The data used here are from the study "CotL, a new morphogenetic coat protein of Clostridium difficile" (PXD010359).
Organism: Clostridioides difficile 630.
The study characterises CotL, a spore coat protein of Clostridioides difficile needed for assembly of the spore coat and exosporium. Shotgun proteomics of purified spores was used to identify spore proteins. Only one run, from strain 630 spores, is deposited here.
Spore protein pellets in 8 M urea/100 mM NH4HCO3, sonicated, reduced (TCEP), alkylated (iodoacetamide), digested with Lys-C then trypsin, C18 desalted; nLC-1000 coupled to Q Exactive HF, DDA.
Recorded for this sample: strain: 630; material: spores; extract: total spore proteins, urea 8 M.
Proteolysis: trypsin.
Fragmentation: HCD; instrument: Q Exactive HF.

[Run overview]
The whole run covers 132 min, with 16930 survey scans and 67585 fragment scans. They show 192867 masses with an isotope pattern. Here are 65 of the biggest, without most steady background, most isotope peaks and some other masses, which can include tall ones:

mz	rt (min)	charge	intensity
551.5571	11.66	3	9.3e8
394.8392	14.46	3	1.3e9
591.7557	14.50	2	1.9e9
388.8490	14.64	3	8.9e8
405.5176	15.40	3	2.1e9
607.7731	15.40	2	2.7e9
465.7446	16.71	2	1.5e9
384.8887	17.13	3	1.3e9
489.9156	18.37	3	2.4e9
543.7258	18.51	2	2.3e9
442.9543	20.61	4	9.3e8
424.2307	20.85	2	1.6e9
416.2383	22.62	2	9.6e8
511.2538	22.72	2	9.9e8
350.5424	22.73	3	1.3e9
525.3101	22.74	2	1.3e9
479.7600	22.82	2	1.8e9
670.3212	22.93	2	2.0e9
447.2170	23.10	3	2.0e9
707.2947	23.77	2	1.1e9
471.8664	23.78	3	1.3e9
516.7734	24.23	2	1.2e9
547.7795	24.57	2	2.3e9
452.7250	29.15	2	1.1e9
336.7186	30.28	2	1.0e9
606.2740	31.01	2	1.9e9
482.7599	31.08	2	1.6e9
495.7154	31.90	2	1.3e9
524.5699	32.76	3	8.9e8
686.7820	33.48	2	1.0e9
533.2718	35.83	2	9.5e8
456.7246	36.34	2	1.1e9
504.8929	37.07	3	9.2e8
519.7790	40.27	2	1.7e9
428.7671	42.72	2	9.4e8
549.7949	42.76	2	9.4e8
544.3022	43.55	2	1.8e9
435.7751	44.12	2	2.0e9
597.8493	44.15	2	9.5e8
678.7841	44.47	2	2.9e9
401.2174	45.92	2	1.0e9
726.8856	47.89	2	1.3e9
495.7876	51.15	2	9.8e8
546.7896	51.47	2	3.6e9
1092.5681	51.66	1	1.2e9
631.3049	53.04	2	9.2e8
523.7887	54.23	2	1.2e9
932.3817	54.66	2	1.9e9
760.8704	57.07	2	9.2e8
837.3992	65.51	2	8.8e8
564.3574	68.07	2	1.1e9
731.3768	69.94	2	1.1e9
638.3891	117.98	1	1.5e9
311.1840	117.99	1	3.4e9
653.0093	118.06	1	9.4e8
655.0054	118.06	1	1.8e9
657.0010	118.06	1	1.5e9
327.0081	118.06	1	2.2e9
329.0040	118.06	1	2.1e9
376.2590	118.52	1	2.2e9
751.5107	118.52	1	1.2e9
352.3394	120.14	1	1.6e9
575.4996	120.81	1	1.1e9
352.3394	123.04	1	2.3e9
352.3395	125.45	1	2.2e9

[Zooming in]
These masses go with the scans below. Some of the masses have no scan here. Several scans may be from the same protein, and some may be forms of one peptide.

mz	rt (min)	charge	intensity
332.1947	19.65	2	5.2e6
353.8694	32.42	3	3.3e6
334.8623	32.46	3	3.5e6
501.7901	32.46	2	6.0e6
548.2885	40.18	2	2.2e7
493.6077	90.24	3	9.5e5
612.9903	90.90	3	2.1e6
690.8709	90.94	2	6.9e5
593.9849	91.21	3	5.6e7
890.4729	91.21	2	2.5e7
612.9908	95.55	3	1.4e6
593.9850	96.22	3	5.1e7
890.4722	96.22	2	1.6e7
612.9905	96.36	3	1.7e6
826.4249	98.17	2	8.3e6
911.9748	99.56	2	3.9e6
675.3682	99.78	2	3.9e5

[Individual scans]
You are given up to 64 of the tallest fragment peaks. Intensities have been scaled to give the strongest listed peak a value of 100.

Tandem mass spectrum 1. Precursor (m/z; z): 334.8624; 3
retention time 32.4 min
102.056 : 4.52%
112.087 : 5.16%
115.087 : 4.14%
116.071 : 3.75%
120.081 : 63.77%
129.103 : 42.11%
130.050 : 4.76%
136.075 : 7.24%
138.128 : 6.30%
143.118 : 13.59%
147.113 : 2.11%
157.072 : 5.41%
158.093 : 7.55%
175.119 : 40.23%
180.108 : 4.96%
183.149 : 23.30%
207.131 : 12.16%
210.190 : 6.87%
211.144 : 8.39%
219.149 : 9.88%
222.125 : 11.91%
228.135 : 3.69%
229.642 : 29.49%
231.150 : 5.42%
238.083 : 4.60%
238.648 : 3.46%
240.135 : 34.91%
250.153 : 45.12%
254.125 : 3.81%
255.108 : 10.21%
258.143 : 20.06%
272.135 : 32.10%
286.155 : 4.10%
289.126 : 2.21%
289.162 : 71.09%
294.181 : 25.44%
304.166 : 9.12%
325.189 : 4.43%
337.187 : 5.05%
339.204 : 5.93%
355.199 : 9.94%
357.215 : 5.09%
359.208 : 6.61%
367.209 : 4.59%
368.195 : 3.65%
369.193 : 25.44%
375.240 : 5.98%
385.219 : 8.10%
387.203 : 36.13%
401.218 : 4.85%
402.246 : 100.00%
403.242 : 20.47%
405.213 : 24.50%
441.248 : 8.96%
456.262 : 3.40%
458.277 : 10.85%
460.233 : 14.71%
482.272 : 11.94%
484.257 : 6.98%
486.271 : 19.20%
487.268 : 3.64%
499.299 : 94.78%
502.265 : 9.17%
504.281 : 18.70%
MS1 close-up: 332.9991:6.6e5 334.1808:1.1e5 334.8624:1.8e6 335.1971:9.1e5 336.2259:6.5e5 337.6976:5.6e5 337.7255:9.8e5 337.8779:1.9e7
Assignments: 175.119 [y1], 289.162 [y2], 402.246 [y3], 499.299 [y4], 250.153 [y4 2+], 258.143 [b2], 405.213 [b3], 504.281 [b4], 158.093 [y1-NH3], 272.135 [y2-NH3], 385.219 [y3-NH3], 482.272 [y4-NH3], 240.135 [b2-H2O], 387.203 [b3-H2O], 486.271 [b4-H2O], 102.056 [a1], 183.149 [internal PL-CO], 211.144 [internal PL], 228.135 [internal LN], 325.189 [internal PLN], 375.240 [internal KFV], 112.087 [imm(R-NH3)], 120.081 [imm(F)]
Candidate: EKFVPLNR
Posterior probability: 99%
Other contenders: none
Protein: Ferredoxin/flavodoxin oxidoreductase,gamma subunit (CD630_01180, Q18CK6)

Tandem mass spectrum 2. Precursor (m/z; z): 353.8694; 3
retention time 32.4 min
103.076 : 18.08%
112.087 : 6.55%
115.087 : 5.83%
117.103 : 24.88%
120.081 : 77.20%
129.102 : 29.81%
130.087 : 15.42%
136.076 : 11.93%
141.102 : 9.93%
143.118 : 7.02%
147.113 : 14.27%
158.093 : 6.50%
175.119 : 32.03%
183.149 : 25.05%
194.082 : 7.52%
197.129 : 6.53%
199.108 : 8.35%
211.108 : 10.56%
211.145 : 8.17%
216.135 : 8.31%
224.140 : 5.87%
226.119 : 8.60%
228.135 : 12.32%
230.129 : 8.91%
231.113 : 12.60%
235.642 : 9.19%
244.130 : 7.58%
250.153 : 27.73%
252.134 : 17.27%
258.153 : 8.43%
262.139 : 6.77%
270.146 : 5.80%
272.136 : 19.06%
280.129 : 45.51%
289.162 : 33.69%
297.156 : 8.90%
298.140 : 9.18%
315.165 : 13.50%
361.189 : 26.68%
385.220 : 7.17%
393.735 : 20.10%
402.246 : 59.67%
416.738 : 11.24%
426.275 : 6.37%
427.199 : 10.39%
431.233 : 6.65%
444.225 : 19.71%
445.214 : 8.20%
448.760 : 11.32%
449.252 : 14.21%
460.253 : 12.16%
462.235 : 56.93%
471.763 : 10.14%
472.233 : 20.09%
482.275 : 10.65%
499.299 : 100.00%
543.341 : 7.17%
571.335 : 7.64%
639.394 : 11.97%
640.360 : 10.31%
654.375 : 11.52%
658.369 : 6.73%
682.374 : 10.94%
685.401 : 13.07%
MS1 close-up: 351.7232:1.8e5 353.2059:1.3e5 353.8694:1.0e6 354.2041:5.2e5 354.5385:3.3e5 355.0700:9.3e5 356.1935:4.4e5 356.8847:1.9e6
Against scan 1, the neutral mass is about 57.02 Da heavier. Shared peaks include scan 1's y1, y2, y3, y4 and y4 2+. Moved by the same mass: scan 1's b2 to 315.165, b3 to 462.235.
Assignments: 175.119 [y1], 289.162 [y2], 402.246 [y3], 499.299 [y4], 250.153 [y4 2+], 315.165 [b2], 462.235 [b3], 158.093 [y1-NH3], 272.136 [y2-NH3], 385.220 [y3-NH3], 482.275 [y4-NH3], 297.156 [b2-H2O], 298.140 [b2-NH3], 444.225 [b3-H2O], 183.149 [internal PL-CO], 197.129 [internal VP], 211.145 [internal PL], 228.135 [internal LN], 112.087 [imm(R-NH3)], 120.081 [imm(F)]
Candidate: (cam)-EKFVPLNR
Posterior probability: 60%
Other contenders: EK(cam)FVPLNR (15%)
The peaks do not settle the modification site.
Protein: Ferredoxin/flavodoxin oxidoreductase,gamma subunit (CD630_01180, Q18CK6), if the peptide is right

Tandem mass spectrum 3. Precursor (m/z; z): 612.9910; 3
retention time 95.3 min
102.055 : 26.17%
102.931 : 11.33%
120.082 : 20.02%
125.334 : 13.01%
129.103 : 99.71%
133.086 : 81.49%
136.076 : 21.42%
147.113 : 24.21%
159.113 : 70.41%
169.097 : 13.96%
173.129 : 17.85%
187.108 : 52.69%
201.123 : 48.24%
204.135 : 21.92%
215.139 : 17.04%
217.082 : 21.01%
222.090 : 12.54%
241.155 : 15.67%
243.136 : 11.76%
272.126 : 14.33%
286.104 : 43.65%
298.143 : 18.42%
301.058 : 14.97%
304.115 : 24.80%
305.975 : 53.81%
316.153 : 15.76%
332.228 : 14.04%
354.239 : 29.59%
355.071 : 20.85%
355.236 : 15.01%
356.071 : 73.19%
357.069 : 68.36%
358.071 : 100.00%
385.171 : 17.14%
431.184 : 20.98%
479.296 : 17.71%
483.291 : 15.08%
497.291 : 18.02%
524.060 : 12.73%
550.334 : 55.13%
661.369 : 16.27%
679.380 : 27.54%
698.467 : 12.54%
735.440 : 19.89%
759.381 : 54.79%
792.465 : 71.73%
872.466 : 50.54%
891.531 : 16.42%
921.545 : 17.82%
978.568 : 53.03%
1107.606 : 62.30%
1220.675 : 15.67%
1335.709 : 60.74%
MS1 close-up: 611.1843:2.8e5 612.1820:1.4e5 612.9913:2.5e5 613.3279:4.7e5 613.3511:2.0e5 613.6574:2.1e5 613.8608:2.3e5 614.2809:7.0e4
Assignments: 147.113 [y1], 332.228 [y2], 479.296 [y3], 550.334 [y4], 679.380 [y5], 792.465 [y6], 891.531 [y7], 978.568 [y8], 1107.606 [y9], 1220.675 [y10], 1335.709 [y11], 187.108 [b2], 129.103 [y1-H2O], 661.369 [y5-H2O], 169.097 [b2-H2O], 385.171 [b4-H2O], 159.113 [a2], 286.104 [internal SDT-H2O], 298.143 [internal DTV-H2O], 304.115 [internal SDT], 316.153 [internal DTV], 102.055 [imm(E)], 120.082 [imm(F)]
Candidate: VSDTVDIESVLEAFK(cam)K
Posterior probability: 75%
Other contenders: none
Protein: Ferredoxin/flavodoxin oxidoreductase,gamma subunit (CD630_01180, Q18CK6), if the peptide is right

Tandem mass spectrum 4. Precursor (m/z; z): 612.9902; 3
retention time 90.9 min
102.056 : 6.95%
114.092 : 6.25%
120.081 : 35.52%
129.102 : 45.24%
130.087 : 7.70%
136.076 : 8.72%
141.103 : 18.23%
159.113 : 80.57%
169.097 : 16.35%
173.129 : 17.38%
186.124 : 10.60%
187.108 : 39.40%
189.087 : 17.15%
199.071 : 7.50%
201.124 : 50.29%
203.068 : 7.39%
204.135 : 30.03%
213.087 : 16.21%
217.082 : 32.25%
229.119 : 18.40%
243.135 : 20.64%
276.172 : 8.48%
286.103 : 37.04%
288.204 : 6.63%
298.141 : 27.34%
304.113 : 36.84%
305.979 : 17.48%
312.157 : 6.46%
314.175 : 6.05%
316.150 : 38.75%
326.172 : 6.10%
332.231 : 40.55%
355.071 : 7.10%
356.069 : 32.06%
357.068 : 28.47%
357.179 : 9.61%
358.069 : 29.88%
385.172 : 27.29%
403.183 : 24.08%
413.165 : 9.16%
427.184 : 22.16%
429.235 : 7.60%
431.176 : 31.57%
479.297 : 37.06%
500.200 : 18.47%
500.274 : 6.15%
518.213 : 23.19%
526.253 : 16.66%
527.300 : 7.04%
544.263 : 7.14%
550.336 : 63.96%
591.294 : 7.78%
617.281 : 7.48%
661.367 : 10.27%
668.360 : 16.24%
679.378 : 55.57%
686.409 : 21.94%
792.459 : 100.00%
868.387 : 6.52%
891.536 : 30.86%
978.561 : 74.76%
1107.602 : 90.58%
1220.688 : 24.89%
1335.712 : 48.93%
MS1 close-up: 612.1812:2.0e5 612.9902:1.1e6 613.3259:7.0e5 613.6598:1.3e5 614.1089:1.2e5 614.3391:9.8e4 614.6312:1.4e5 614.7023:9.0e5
Assignments: 332.231 [y2], 479.297 [y3], 550.336 [y4], 679.378 [y5], 792.459 [y6], 891.536 [y7], 978.561 [y8], 1107.602 [y9], 1220.688 [y10], 1335.712 [y11], 668.360 [y11 2+], 187.108 [b2], 403.183 [b4], 617.281 [b6], 129.102 [y1-H2O], 130.087 [y1-NH3], 661.367 [y5-H2O], 169.097 [b2-H2O], 385.172 [b4-H2O], 159.113 [a2], 173.129 [internal TV-CO], 189.087 [internal DT-CO], 199.071 [internal DT-H2O], 201.124 [internal TV], 203.068 [internal SD], 217.082 [internal DT], 229.119 [internal DI], 243.135 [internal IE], 286.103 [internal SDT-H2O], 298.141 [internal DTV-H2O], 304.113 [internal SDT], 316.150 [internal DTV], 429.235 [internal TVDI], 431.176 [internal DTVD], 102.056 [imm(E)], 120.081 [imm(F)]
Candidate: VSDTVDIESVLEAFK(cam)K
Posterior probability: 60%
Other contenders: VSDTVDIESVLEAFKK(cam) (15%)
The peaks do not settle the modification site.
Protein: Ferredoxin/flavodoxin oxidoreductase,gamma subunit (CD630_01180, Q18CK6), if the peptide is right

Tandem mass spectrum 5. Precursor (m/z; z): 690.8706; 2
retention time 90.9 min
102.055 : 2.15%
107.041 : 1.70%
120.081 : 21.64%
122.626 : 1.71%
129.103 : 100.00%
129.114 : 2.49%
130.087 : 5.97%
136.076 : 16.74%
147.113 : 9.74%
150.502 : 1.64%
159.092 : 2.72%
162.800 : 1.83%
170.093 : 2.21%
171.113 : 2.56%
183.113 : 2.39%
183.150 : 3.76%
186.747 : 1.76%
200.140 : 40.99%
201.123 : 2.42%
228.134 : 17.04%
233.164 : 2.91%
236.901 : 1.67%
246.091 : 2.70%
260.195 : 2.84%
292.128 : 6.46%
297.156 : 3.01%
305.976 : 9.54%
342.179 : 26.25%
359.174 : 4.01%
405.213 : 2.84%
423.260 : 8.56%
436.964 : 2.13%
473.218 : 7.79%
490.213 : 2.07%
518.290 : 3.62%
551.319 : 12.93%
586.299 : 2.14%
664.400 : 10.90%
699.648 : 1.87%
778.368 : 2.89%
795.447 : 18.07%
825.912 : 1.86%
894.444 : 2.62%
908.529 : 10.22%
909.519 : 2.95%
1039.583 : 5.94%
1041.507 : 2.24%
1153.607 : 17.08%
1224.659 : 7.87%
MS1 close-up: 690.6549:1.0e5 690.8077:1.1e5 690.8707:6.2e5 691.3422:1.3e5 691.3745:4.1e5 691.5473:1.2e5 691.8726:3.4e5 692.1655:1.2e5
Assignments: 147.113 [y1], 260.195 [y2], 423.260 [y3], 551.319 [y5], 664.400 [y6], 795.447 [y7], 908.529 [y8], 1039.583 [y9], 1153.607 [y10], 1224.659 [y11], 228.134 [b2], 342.179 [b3], 473.218 [b4], 586.299 [b5], 130.087 [y1-NH3], 129.103 [a1], 200.140 [a2], 171.113 [internal LG], 246.091 [internal NM], 292.128 [internal GAY], 359.174 [internal NMI], 405.213 [internal LGAY], 490.213 [internal NMIM], 136.076 [imm(Y)]
Candidate: (cam)-VANMIMLGAYLK
Posterior probability: 85%
Other contenders: none
Protein: Ferredoxin/flavodoxin oxidoreductase,gamma subunit (CD630_01180, Q18CK6)

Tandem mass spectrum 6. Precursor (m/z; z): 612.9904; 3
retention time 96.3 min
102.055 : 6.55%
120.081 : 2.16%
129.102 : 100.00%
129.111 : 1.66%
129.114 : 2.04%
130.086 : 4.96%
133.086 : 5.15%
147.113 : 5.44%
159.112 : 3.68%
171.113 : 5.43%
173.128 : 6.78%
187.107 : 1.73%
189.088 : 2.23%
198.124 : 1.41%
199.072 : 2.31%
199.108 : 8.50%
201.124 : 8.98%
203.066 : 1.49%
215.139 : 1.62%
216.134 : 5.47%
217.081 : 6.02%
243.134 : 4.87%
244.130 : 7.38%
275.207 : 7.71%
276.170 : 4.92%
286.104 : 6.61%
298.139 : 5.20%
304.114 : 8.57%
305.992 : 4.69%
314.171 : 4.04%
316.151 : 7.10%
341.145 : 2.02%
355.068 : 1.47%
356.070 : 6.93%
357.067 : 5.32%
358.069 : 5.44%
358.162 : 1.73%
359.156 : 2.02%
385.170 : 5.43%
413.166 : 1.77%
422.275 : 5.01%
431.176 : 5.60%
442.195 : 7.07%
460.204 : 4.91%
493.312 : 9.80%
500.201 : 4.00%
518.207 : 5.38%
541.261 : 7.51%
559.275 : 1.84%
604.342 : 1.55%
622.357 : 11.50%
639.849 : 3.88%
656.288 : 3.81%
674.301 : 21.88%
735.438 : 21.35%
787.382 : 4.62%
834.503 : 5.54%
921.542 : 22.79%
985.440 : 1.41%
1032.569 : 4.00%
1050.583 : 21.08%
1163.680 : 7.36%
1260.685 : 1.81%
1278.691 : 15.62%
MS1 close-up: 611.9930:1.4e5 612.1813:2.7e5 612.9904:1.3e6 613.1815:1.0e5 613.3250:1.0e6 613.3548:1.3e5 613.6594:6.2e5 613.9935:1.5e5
Assignments: 147.113 [y1], 275.207 [y2], 422.275 [y3], 493.312 [y4], 622.357 [y5], 735.438 [y6], 834.503 [y7], 921.542 [y8], 1050.583 [y9], 1163.680 [y10], 1278.691 [y11], 639.849 [y11 2+], 244.130 [b2], 359.156 [b3], 460.204 [b4], 559.275 [b5], 674.301 [b6], 787.382 [b7], 130.086 [y1-NH3], 604.342 [y5-H2O], 1032.569 [y9-H2O], 1260.685 [y11-H2O], 341.145 [b3-H2O], 442.195 [b4-H2O], 541.261 [b5-H2O], 656.288 [b6-H2O], 985.440 [b9-H2O], 129.102 [a1], 216.134 [a2], 159.112 [internal SV-CO], 173.128 [internal TV-CO], 187.107 [internal SV], 189.088 [internal DT-CO], 199.072 [internal DT-H2O], 201.124 [internal TV], 203.066 [internal SD], 215.139 [internal IE-CO], 217.081 [internal DT], 243.134 [internal IE], 276.170 [internal FK], 286.104 [internal SDT-H2O], 298.139 [internal DTV-H2O], 304.114 [internal SDT], 314.171 [internal LEA], 316.151 [internal DTV], 358.162 [internal DIE], 431.176 [internal DTVD], 102.055 [imm(E)], 120.081 [imm(F)]
Candidate: (cam)-VSDTVDIESVLEAFKK
Posterior probability: 70%
Other contenders: none
Protein: Ferredoxin/flavodoxin oxidoreductase,gamma subunit (CD630_01180, Q18CK6), if the peptide is right

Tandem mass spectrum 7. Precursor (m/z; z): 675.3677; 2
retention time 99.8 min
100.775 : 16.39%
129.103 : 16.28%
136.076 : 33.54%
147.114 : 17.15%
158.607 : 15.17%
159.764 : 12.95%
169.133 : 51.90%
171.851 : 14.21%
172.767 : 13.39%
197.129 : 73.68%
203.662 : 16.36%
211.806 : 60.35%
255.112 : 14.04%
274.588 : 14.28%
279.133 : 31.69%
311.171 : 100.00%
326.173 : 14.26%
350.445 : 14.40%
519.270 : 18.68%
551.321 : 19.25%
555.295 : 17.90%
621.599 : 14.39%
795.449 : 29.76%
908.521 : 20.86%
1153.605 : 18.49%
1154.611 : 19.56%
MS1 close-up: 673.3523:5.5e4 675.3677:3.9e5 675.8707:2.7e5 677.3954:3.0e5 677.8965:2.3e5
Against scan 5, the neutral mass is about 31.01 Da lighter. The peaks in common include scan 5's y1, y5, y7, y8 and y10. Shifted by that mass: scan 5's b2 to 197.129, b3 to 311.171, b5 to 555.295.
Assignments: 147.114 [y1], 551.321 [y5], 795.449 [y7], 908.521 [y8], 1153.605 [y10], 197.129 [b2], 311.171 [b3], 555.295 [b5], 129.103 [y1-H2O], 169.133 [a2], 136.076 [imm(Y)], 1154.611 [y10 isotope]
Candidate: (+26)-VANMIMLGAYLK
Posterior probability: 85%
Other contenders: none
Protein: Ferredoxin/flavodoxin oxidoreductase,gamma subunit (CD630_01180, Q18CK6)

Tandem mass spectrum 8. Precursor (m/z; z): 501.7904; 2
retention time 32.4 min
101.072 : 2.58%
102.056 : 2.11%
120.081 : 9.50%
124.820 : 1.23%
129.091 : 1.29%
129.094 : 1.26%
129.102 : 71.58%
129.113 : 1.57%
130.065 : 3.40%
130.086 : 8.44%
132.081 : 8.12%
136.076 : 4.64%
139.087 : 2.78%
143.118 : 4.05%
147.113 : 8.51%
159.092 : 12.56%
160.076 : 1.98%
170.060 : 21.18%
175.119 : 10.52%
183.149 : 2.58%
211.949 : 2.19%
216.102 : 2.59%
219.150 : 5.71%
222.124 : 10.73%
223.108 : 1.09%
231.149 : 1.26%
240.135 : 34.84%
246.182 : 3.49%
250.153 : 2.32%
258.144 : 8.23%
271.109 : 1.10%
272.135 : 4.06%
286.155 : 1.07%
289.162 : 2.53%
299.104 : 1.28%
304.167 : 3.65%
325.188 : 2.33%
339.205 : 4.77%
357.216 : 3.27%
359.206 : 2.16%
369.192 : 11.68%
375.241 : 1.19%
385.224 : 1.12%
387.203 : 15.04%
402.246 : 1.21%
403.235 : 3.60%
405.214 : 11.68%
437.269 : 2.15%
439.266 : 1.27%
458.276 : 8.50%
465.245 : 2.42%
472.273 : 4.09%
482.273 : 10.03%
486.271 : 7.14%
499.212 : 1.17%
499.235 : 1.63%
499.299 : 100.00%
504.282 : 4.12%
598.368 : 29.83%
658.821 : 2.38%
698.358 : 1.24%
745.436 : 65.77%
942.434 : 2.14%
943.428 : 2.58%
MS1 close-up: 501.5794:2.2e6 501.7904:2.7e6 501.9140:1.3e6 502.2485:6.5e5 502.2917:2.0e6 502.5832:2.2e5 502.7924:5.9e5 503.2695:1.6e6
The same neutral mass as scan 1, in a different charge state and at about the same time. Shared peaks include that scan's b2, b3, b4, y1, y2, y3, y4 and y4 2+.
Assignments: 175.119 [y1], 289.162 [y2], 402.246 [y3], 499.299 [y4], 250.153 [y4 2+], 598.368 [y5], 745.436 [y6], 437.269 [y7 2+], 258.144 [b2], 405.214 [b3], 504.282 [b4], 272.135 [y2-NH3], 385.224 [y3-NH3], 482.273 [y4-NH3], 240.135 [b2-H2O], 387.203 [b3-H2O], 486.271 [b4-H2O], 102.056 [a1], 325.188 [internal PLN], 375.241 [internal KFV], 120.081 [imm(F)], 129.113 [imm(R)]
Candidate: EKFVPLNR
Posterior probability: 99%
Other contenders: none
Protein: Ferredoxin/flavodoxin oxidoreductase,gamma subunit (CD630_01180, Q18CK6)

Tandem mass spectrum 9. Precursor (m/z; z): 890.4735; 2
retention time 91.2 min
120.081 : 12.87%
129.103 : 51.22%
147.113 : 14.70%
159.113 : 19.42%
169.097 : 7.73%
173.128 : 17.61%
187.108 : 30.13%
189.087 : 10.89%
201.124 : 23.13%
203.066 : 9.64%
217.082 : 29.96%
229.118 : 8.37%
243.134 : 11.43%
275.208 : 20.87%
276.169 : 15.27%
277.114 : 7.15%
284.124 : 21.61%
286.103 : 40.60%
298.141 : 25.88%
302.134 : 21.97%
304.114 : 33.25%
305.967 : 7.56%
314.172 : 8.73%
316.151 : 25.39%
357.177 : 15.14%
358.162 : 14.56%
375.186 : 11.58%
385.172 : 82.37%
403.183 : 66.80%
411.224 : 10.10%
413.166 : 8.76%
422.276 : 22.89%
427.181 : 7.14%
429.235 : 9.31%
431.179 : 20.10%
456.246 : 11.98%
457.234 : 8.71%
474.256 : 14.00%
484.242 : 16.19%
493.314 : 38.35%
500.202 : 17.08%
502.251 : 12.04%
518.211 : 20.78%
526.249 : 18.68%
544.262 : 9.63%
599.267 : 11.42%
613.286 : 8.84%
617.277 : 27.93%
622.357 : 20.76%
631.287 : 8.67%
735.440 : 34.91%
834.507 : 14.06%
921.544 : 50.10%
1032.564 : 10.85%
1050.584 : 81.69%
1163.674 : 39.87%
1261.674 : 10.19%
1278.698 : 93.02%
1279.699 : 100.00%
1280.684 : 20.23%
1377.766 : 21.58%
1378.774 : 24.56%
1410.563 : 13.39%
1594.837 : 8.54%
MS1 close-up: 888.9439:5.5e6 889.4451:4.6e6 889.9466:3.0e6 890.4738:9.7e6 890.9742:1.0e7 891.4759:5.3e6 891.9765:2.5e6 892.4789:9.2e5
Assignments: 147.113 [y1], 275.208 [y2], 422.276 [y3], 493.314 [y4], 622.357 [y5], 735.440 [y6], 834.507 [y7], 921.544 [y8], 1050.584 [y9], 1163.674 [y10], 1278.698 [y11], 1377.766 [y12], 187.108 [b2], 302.134 [b3], 403.183 [b4], 502.251 [b5], 617.277 [b6], 129.103 [y1-H2O], 1032.564 [y9-H2O], 1261.674 [y11-NH3], 169.097 [b2-H2O], 284.124 [b3-H2O], 385.172 [b4-H2O], 484.242 [b5-H2O], 599.267 [b6-H2O], 159.113 [a2], 375.186 [a4], 474.256 [a5], 173.128 [internal TV-CO], 189.087 [internal DT-CO], 201.124 [internal TV], 203.066 [internal SD], 217.082 [internal DT], 229.118 [internal DI], 243.134 [internal IE], 276.169 [internal FK], 286.103 [internal SDT-H2O], 298.141 [internal DTV-H2O], 304.114 [internal SDT], 314.172 [internal LEA], 316.151 [internal DTV], 358.162 [internal DIE], 429.235 [internal TVDI], 431.179 [internal DTVD], 120.081 [imm(F)], 1279.699 [y11 isotope], 1378.774 [y12 isotope]
Candidate: VSDTVDIESVLEAFKK
Posterior probability: 99%
Other contenders: none
Protein: Ferredoxin/flavodoxin oxidoreductase,gamma subunit (CD630_01180, Q18CK6)

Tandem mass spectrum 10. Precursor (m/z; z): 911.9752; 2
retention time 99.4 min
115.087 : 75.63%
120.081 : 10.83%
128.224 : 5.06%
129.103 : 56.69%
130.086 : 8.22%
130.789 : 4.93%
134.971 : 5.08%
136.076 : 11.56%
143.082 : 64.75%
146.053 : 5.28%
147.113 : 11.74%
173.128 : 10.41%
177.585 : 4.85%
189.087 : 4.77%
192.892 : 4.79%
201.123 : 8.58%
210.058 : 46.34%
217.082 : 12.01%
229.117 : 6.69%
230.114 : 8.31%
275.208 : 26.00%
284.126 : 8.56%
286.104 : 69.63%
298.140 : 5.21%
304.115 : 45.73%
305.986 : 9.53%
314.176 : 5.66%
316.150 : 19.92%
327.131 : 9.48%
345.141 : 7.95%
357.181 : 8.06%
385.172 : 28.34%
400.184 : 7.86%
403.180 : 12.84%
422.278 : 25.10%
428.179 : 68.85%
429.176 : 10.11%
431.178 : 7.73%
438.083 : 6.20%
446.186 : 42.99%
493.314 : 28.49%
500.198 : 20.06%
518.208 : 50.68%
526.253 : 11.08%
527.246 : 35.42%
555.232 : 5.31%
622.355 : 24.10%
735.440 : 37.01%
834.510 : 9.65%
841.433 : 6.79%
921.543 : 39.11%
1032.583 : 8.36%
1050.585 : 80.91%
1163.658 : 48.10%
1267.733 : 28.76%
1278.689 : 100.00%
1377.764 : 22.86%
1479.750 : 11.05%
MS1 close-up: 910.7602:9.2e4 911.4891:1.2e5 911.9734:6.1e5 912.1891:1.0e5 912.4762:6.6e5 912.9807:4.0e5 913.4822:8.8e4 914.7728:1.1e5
Against scan 9, this peptide measures about 43.00 Da heavier. Recurring here: that scan's y5, y6, y7, y8, y9, y10, y11 and y12. Shifted by that mass: that scan's b2 to 230.114, b3 to 345.141, b4 to 446.186.
Assignments: 147.113 [y1], 275.208 [y2], 422.278 [y3], 493.314 [y4], 622.355 [y5], 735.440 [y6], 834.510 [y7], 921.543 [y8], 1050.585 [y9], 1163.658 [y10], 1278.689 [y11], 1377.764 [y12], 143.082 [b1], 230.114 [b2], 345.141 [b3], 446.186 [b4], 129.103 [y1-H2O], 130.086 [y1-NH3], 1032.583 [y9-H2O], 327.131 [b3-H2O], 428.179 [b4-H2O], 527.246 [b5-H2O], 115.087 [a1], 173.128 [internal TV-CO], 189.087 [internal DT-CO], 201.123 [internal TV], 217.082 [internal DT], 229.117 [internal DI], 286.104 [internal SDT-H2O], 298.140 [internal DTV-H2O], 304.115 [internal SDT], 316.150 [internal DTV], 403.180 [internal SDTV], 431.178 [internal DTVD], 120.081 [imm(F)]
Candidate: (carb)-VSDTVDIESVLEAFKK
Posterior probability: 90%
Other contenders: none
Protein: Ferredoxin/flavodoxin oxidoreductase,gamma subunit (CD630_01180, Q18CK6)

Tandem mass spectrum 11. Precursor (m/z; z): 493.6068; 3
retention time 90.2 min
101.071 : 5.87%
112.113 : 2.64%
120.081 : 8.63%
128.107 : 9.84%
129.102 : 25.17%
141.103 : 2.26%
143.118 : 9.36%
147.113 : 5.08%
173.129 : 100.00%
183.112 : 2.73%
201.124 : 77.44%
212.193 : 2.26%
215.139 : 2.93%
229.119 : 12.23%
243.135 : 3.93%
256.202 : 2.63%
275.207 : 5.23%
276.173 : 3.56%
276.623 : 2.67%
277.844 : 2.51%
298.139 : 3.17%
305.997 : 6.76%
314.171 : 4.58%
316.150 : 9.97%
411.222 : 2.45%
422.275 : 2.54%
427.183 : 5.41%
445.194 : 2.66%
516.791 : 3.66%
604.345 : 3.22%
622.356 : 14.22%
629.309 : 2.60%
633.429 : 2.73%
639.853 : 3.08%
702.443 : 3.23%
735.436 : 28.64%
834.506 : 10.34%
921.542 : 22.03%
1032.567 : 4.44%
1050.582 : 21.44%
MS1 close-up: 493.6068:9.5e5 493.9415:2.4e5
Relative to scan 9, this peptide measures about 301.13 Da lighter. Shared peaks include that scan's y1, y2, y3, y5, y6, y7, y8 and y9. Moved by the same mass: that scan's b5 to 201.124 (b2 here), b6 to 316.150 (b3 here).
Assignments: 147.113 [y1], 275.207 [y2], 422.275 [y3], 622.356 [y5], 735.436 [y6], 834.506 [y7], 921.542 [y8], 1050.582 [y9], 639.853 [y11 2+], 201.124 [b2], 316.150 [b3], 129.102 [y1-H2O], 604.345 [y5-H2O], 1032.567 [y9-H2O], 516.791 [y9-H2O 2+], 183.112 [b2-H2O], 298.139 [b3-H2O], 411.222 [b4-H2O], 173.129 [a2], 215.139 [internal IE-CO], 229.119 [internal DI], 243.135 [internal IE], 276.173 [internal FK], 314.171 [internal LEA], 445.194 [internal DIES], 120.081 [imm(F)]
Candidate: TVDIESVLEAFKK
Posterior probability: 99%
Other contenders: none
Protein: Ferredoxin/flavodoxin oxidoreductase,gamma subunit (CD630_01180, Q18CK6)

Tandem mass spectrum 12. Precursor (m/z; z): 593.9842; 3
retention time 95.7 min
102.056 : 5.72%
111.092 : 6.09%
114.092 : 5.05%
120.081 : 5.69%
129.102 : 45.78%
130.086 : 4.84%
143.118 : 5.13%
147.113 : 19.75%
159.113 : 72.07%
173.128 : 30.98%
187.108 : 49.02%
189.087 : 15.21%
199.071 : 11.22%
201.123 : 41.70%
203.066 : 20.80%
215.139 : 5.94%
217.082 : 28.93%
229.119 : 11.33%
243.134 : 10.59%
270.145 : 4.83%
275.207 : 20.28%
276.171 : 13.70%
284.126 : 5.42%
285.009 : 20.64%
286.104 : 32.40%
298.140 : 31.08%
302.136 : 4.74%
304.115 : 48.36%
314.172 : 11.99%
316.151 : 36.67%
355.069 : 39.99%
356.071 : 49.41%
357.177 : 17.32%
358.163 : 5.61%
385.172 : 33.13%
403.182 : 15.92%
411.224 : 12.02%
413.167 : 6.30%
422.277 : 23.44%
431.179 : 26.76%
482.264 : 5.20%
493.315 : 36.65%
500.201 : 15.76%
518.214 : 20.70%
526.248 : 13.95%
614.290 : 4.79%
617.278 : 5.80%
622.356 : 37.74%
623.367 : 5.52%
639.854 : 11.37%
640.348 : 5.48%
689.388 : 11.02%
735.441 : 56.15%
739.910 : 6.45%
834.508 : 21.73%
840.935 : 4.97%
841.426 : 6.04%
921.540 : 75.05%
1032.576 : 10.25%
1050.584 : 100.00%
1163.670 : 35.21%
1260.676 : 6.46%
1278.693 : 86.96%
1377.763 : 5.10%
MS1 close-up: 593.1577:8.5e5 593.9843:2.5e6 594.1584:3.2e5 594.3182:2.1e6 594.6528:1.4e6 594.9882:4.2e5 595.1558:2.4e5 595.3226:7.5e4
Same neutral mass as scan 9, at another charge, but 5 min later. The peaks in common include that scan's y5, y6, y7, y8, y9, y10, y11 and y12.
Assignments: 147.113 [y1], 275.207 [y2], 422.277 [y3], 493.315 [y4], 622.356 [y5], 735.441 [y6], 834.508 [y7], 921.540 [y8], 1050.584 [y9], 1163.670 [y10], 1278.693 [y11], 639.854 [y11 2+], 1377.763 [y12], 689.388 [y12 2+], 739.910 [y13 2+], 840.935 [y15 2+], 187.108 [b2], 302.136 [b3], 403.182 [b4], 617.278 [b6], 129.102 [y1-H2O], 130.086 [y1-NH3], 1032.576 [y9-H2O], 1260.676 [y11-H2O], 284.126 [b3-H2O], 385.172 [b4-H2O], 159.113 [a2], 173.128 [internal TV-CO], 189.087 [internal DT-CO], 199.071 [internal DT-H2O], 201.123 [internal TV], 203.066 [internal SD], 215.139 [internal IE-CO], 217.082 [internal DT], 229.119 [internal DI], 243.134 [internal IE], 276.171 [internal FK], 286.104 [internal SDT-H2O], 298.140 [internal DTV-H2O], 304.115 [internal SDT], 314.172 [internal LEA], 316.151 [internal DTV], 358.163 [internal DIE], 431.179 [internal DTVD], 102.056 [imm(E)], 120.081 [imm(F)]
Candidate: VSDTVDIESVLEAFKK
Posterior probability: 99%
Other contenders: none
Protein: Ferredoxin/flavodoxin oxidoreductase,gamma subunit (CD630_01180, Q18CK6)

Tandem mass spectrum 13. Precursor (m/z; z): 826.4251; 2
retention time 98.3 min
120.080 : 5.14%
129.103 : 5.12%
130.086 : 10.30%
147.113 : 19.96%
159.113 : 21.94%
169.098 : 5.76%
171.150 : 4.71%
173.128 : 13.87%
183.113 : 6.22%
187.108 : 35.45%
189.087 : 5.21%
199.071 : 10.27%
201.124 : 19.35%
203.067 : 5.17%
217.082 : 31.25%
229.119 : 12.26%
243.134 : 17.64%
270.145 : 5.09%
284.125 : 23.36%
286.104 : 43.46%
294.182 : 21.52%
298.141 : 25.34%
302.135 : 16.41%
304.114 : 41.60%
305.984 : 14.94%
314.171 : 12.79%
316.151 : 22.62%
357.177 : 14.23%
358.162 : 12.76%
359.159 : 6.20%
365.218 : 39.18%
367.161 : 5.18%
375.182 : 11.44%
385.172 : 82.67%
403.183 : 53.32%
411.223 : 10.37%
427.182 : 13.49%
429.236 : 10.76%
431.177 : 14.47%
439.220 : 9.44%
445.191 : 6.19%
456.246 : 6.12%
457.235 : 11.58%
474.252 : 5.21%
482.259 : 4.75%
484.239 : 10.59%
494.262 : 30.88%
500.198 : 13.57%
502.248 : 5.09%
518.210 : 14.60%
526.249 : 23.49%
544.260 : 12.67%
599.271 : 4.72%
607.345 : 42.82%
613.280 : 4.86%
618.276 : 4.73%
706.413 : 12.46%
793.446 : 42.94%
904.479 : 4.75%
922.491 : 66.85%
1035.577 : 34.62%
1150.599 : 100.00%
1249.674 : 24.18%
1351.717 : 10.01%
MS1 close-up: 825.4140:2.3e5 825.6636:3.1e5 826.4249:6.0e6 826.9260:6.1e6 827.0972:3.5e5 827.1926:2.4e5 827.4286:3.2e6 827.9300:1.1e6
Against scan 12, the neutral mass is about 128.10 Da lighter. Recurring here: scan 12's b2, b3, b4 and y1. Shifted by that mass: scan 12's y3 to 294.182 (y2 here), y4 to 365.218 (y3 here), y5 to 494.262 (y4 here), y6 to 607.345 (y5 here), y7 to 706.413 (y6 here).
Assignments: 147.113 [y1], 294.182 [y2], 365.218 [y3], 494.262 [y4], 607.345 [y5], 706.413 [y6], 793.446 [y7], 922.491 [y8], 1035.577 [y9], 1150.599 [y10], 1249.674 [y11], 187.108 [b2], 302.135 [b3], 403.183 [b4], 502.248 [b5], 129.103 [y1-H2O], 130.086 [y1-NH3], 904.479 [y8-H2O], 169.098 [b2-H2O], 284.125 [b3-H2O], 385.172 [b4-H2O], 484.239 [b5-H2O], 599.271 [b6-H2O], 159.113 [a2], 173.128 [internal TV-CO], 183.113 [internal TV-H2O], 189.087 [internal DT-CO], 199.071 [internal DT-H2O], 201.124 [internal TV], 203.067 [internal SD], 217.082 [internal DT], 229.119 [internal DI], 243.134 [internal IE], 286.104 [internal SDT-H2O], 298.141 [internal DTV-H2O], 304.114 [internal SDT], 314.171 [internal LEA], 316.151 [internal DTV], 358.162 [internal DIE], 429.236 [internal TVDI], 431.177 [internal DTVD], 445.191 [internal DIES], 120.080 [imm(F)]
Candidate: VSDTVDIESVLEAFK
Posterior probability: 99%
Other contenders: none
Protein: Ferredoxin/flavodoxin oxidoreductase,gamma subunit (CD630_01180, Q18CK6)

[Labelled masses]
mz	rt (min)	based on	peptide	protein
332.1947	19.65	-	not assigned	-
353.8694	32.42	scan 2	(cam)-EKFVPLNR (uncertain)	Ferredoxin/flavodoxin oxidoreductase,gamma subunit (Q18CK6), if the peptide is right
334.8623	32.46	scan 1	EKFVPLNR	Ferredoxin/flavodoxin oxidoreductase,gamma subunit (Q18CK6)
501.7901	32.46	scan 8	EKFVPLNR	Ferredoxin/flavodoxin oxidoreductase,gamma subunit (Q18CK6)
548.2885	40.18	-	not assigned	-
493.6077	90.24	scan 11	TVDIESVLEAFKK	Ferredoxin/flavodoxin oxidoreductase,gamma subunit (Q18CK6)
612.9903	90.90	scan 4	VSDTVDIESVLEAFK(cam)K (uncertain)	Ferredoxin/flavodoxin oxidoreductase,gamma subunit (Q18CK6), if the peptide is right
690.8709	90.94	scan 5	(cam)-VANMIMLGAYLK	Ferredoxin/flavodoxin oxidoreductase,gamma subunit (Q18CK6)
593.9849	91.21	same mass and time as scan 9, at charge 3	VSDTVDIESVLEAFKK	Ferredoxin/flavodoxin oxidoreductase,gamma subunit (Q18CK6)
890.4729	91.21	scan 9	VSDTVDIESVLEAFKK	Ferredoxin/flavodoxin oxidoreductase,gamma subunit (Q18CK6)
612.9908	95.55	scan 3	VSDTVDIESVLEAFK(cam)K (uncertain)	Ferredoxin/flavodoxin oxidoreductase,gamma subunit (Q18CK6), if the peptide is right
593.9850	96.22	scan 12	VSDTVDIESVLEAFKK	Ferredoxin/flavodoxin oxidoreductase,gamma subunit (Q18CK6)
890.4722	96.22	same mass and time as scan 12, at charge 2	VSDTVDIESVLEAFKK	Ferredoxin/flavodoxin oxidoreductase,gamma subunit (Q18CK6)
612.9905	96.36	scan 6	(cam)-VSDTVDIESVLEAFKK (uncertain)	Ferredoxin/flavodoxin oxidoreductase,gamma subunit (Q18CK6), if the peptide is right
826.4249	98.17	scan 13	VSDTVDIESVLEAFK	Ferredoxin/flavodoxin oxidoreductase,gamma subunit (Q18CK6)
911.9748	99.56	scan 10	(carb)-VSDTVDIESVLEAFKK	Ferredoxin/flavodoxin oxidoreductase,gamma subunit (Q18CK6)
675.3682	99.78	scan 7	(+26)-VANMIMLGAYLK	Ferredoxin/flavodoxin oxidoreductase,gamma subunit (Q18CK6)

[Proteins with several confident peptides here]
- Scans 1, 5, 7, 8, 9, 10, 11, 12 and 13: 5 peptides of Ferredoxin/flavodoxin oxidoreductase,gamma subunit (CD630_01180, Q18CK6). These scans cover residues 128-155 and 162-169 of its 185 residues. Scans 2, 3, 4 and 6 may belong here too.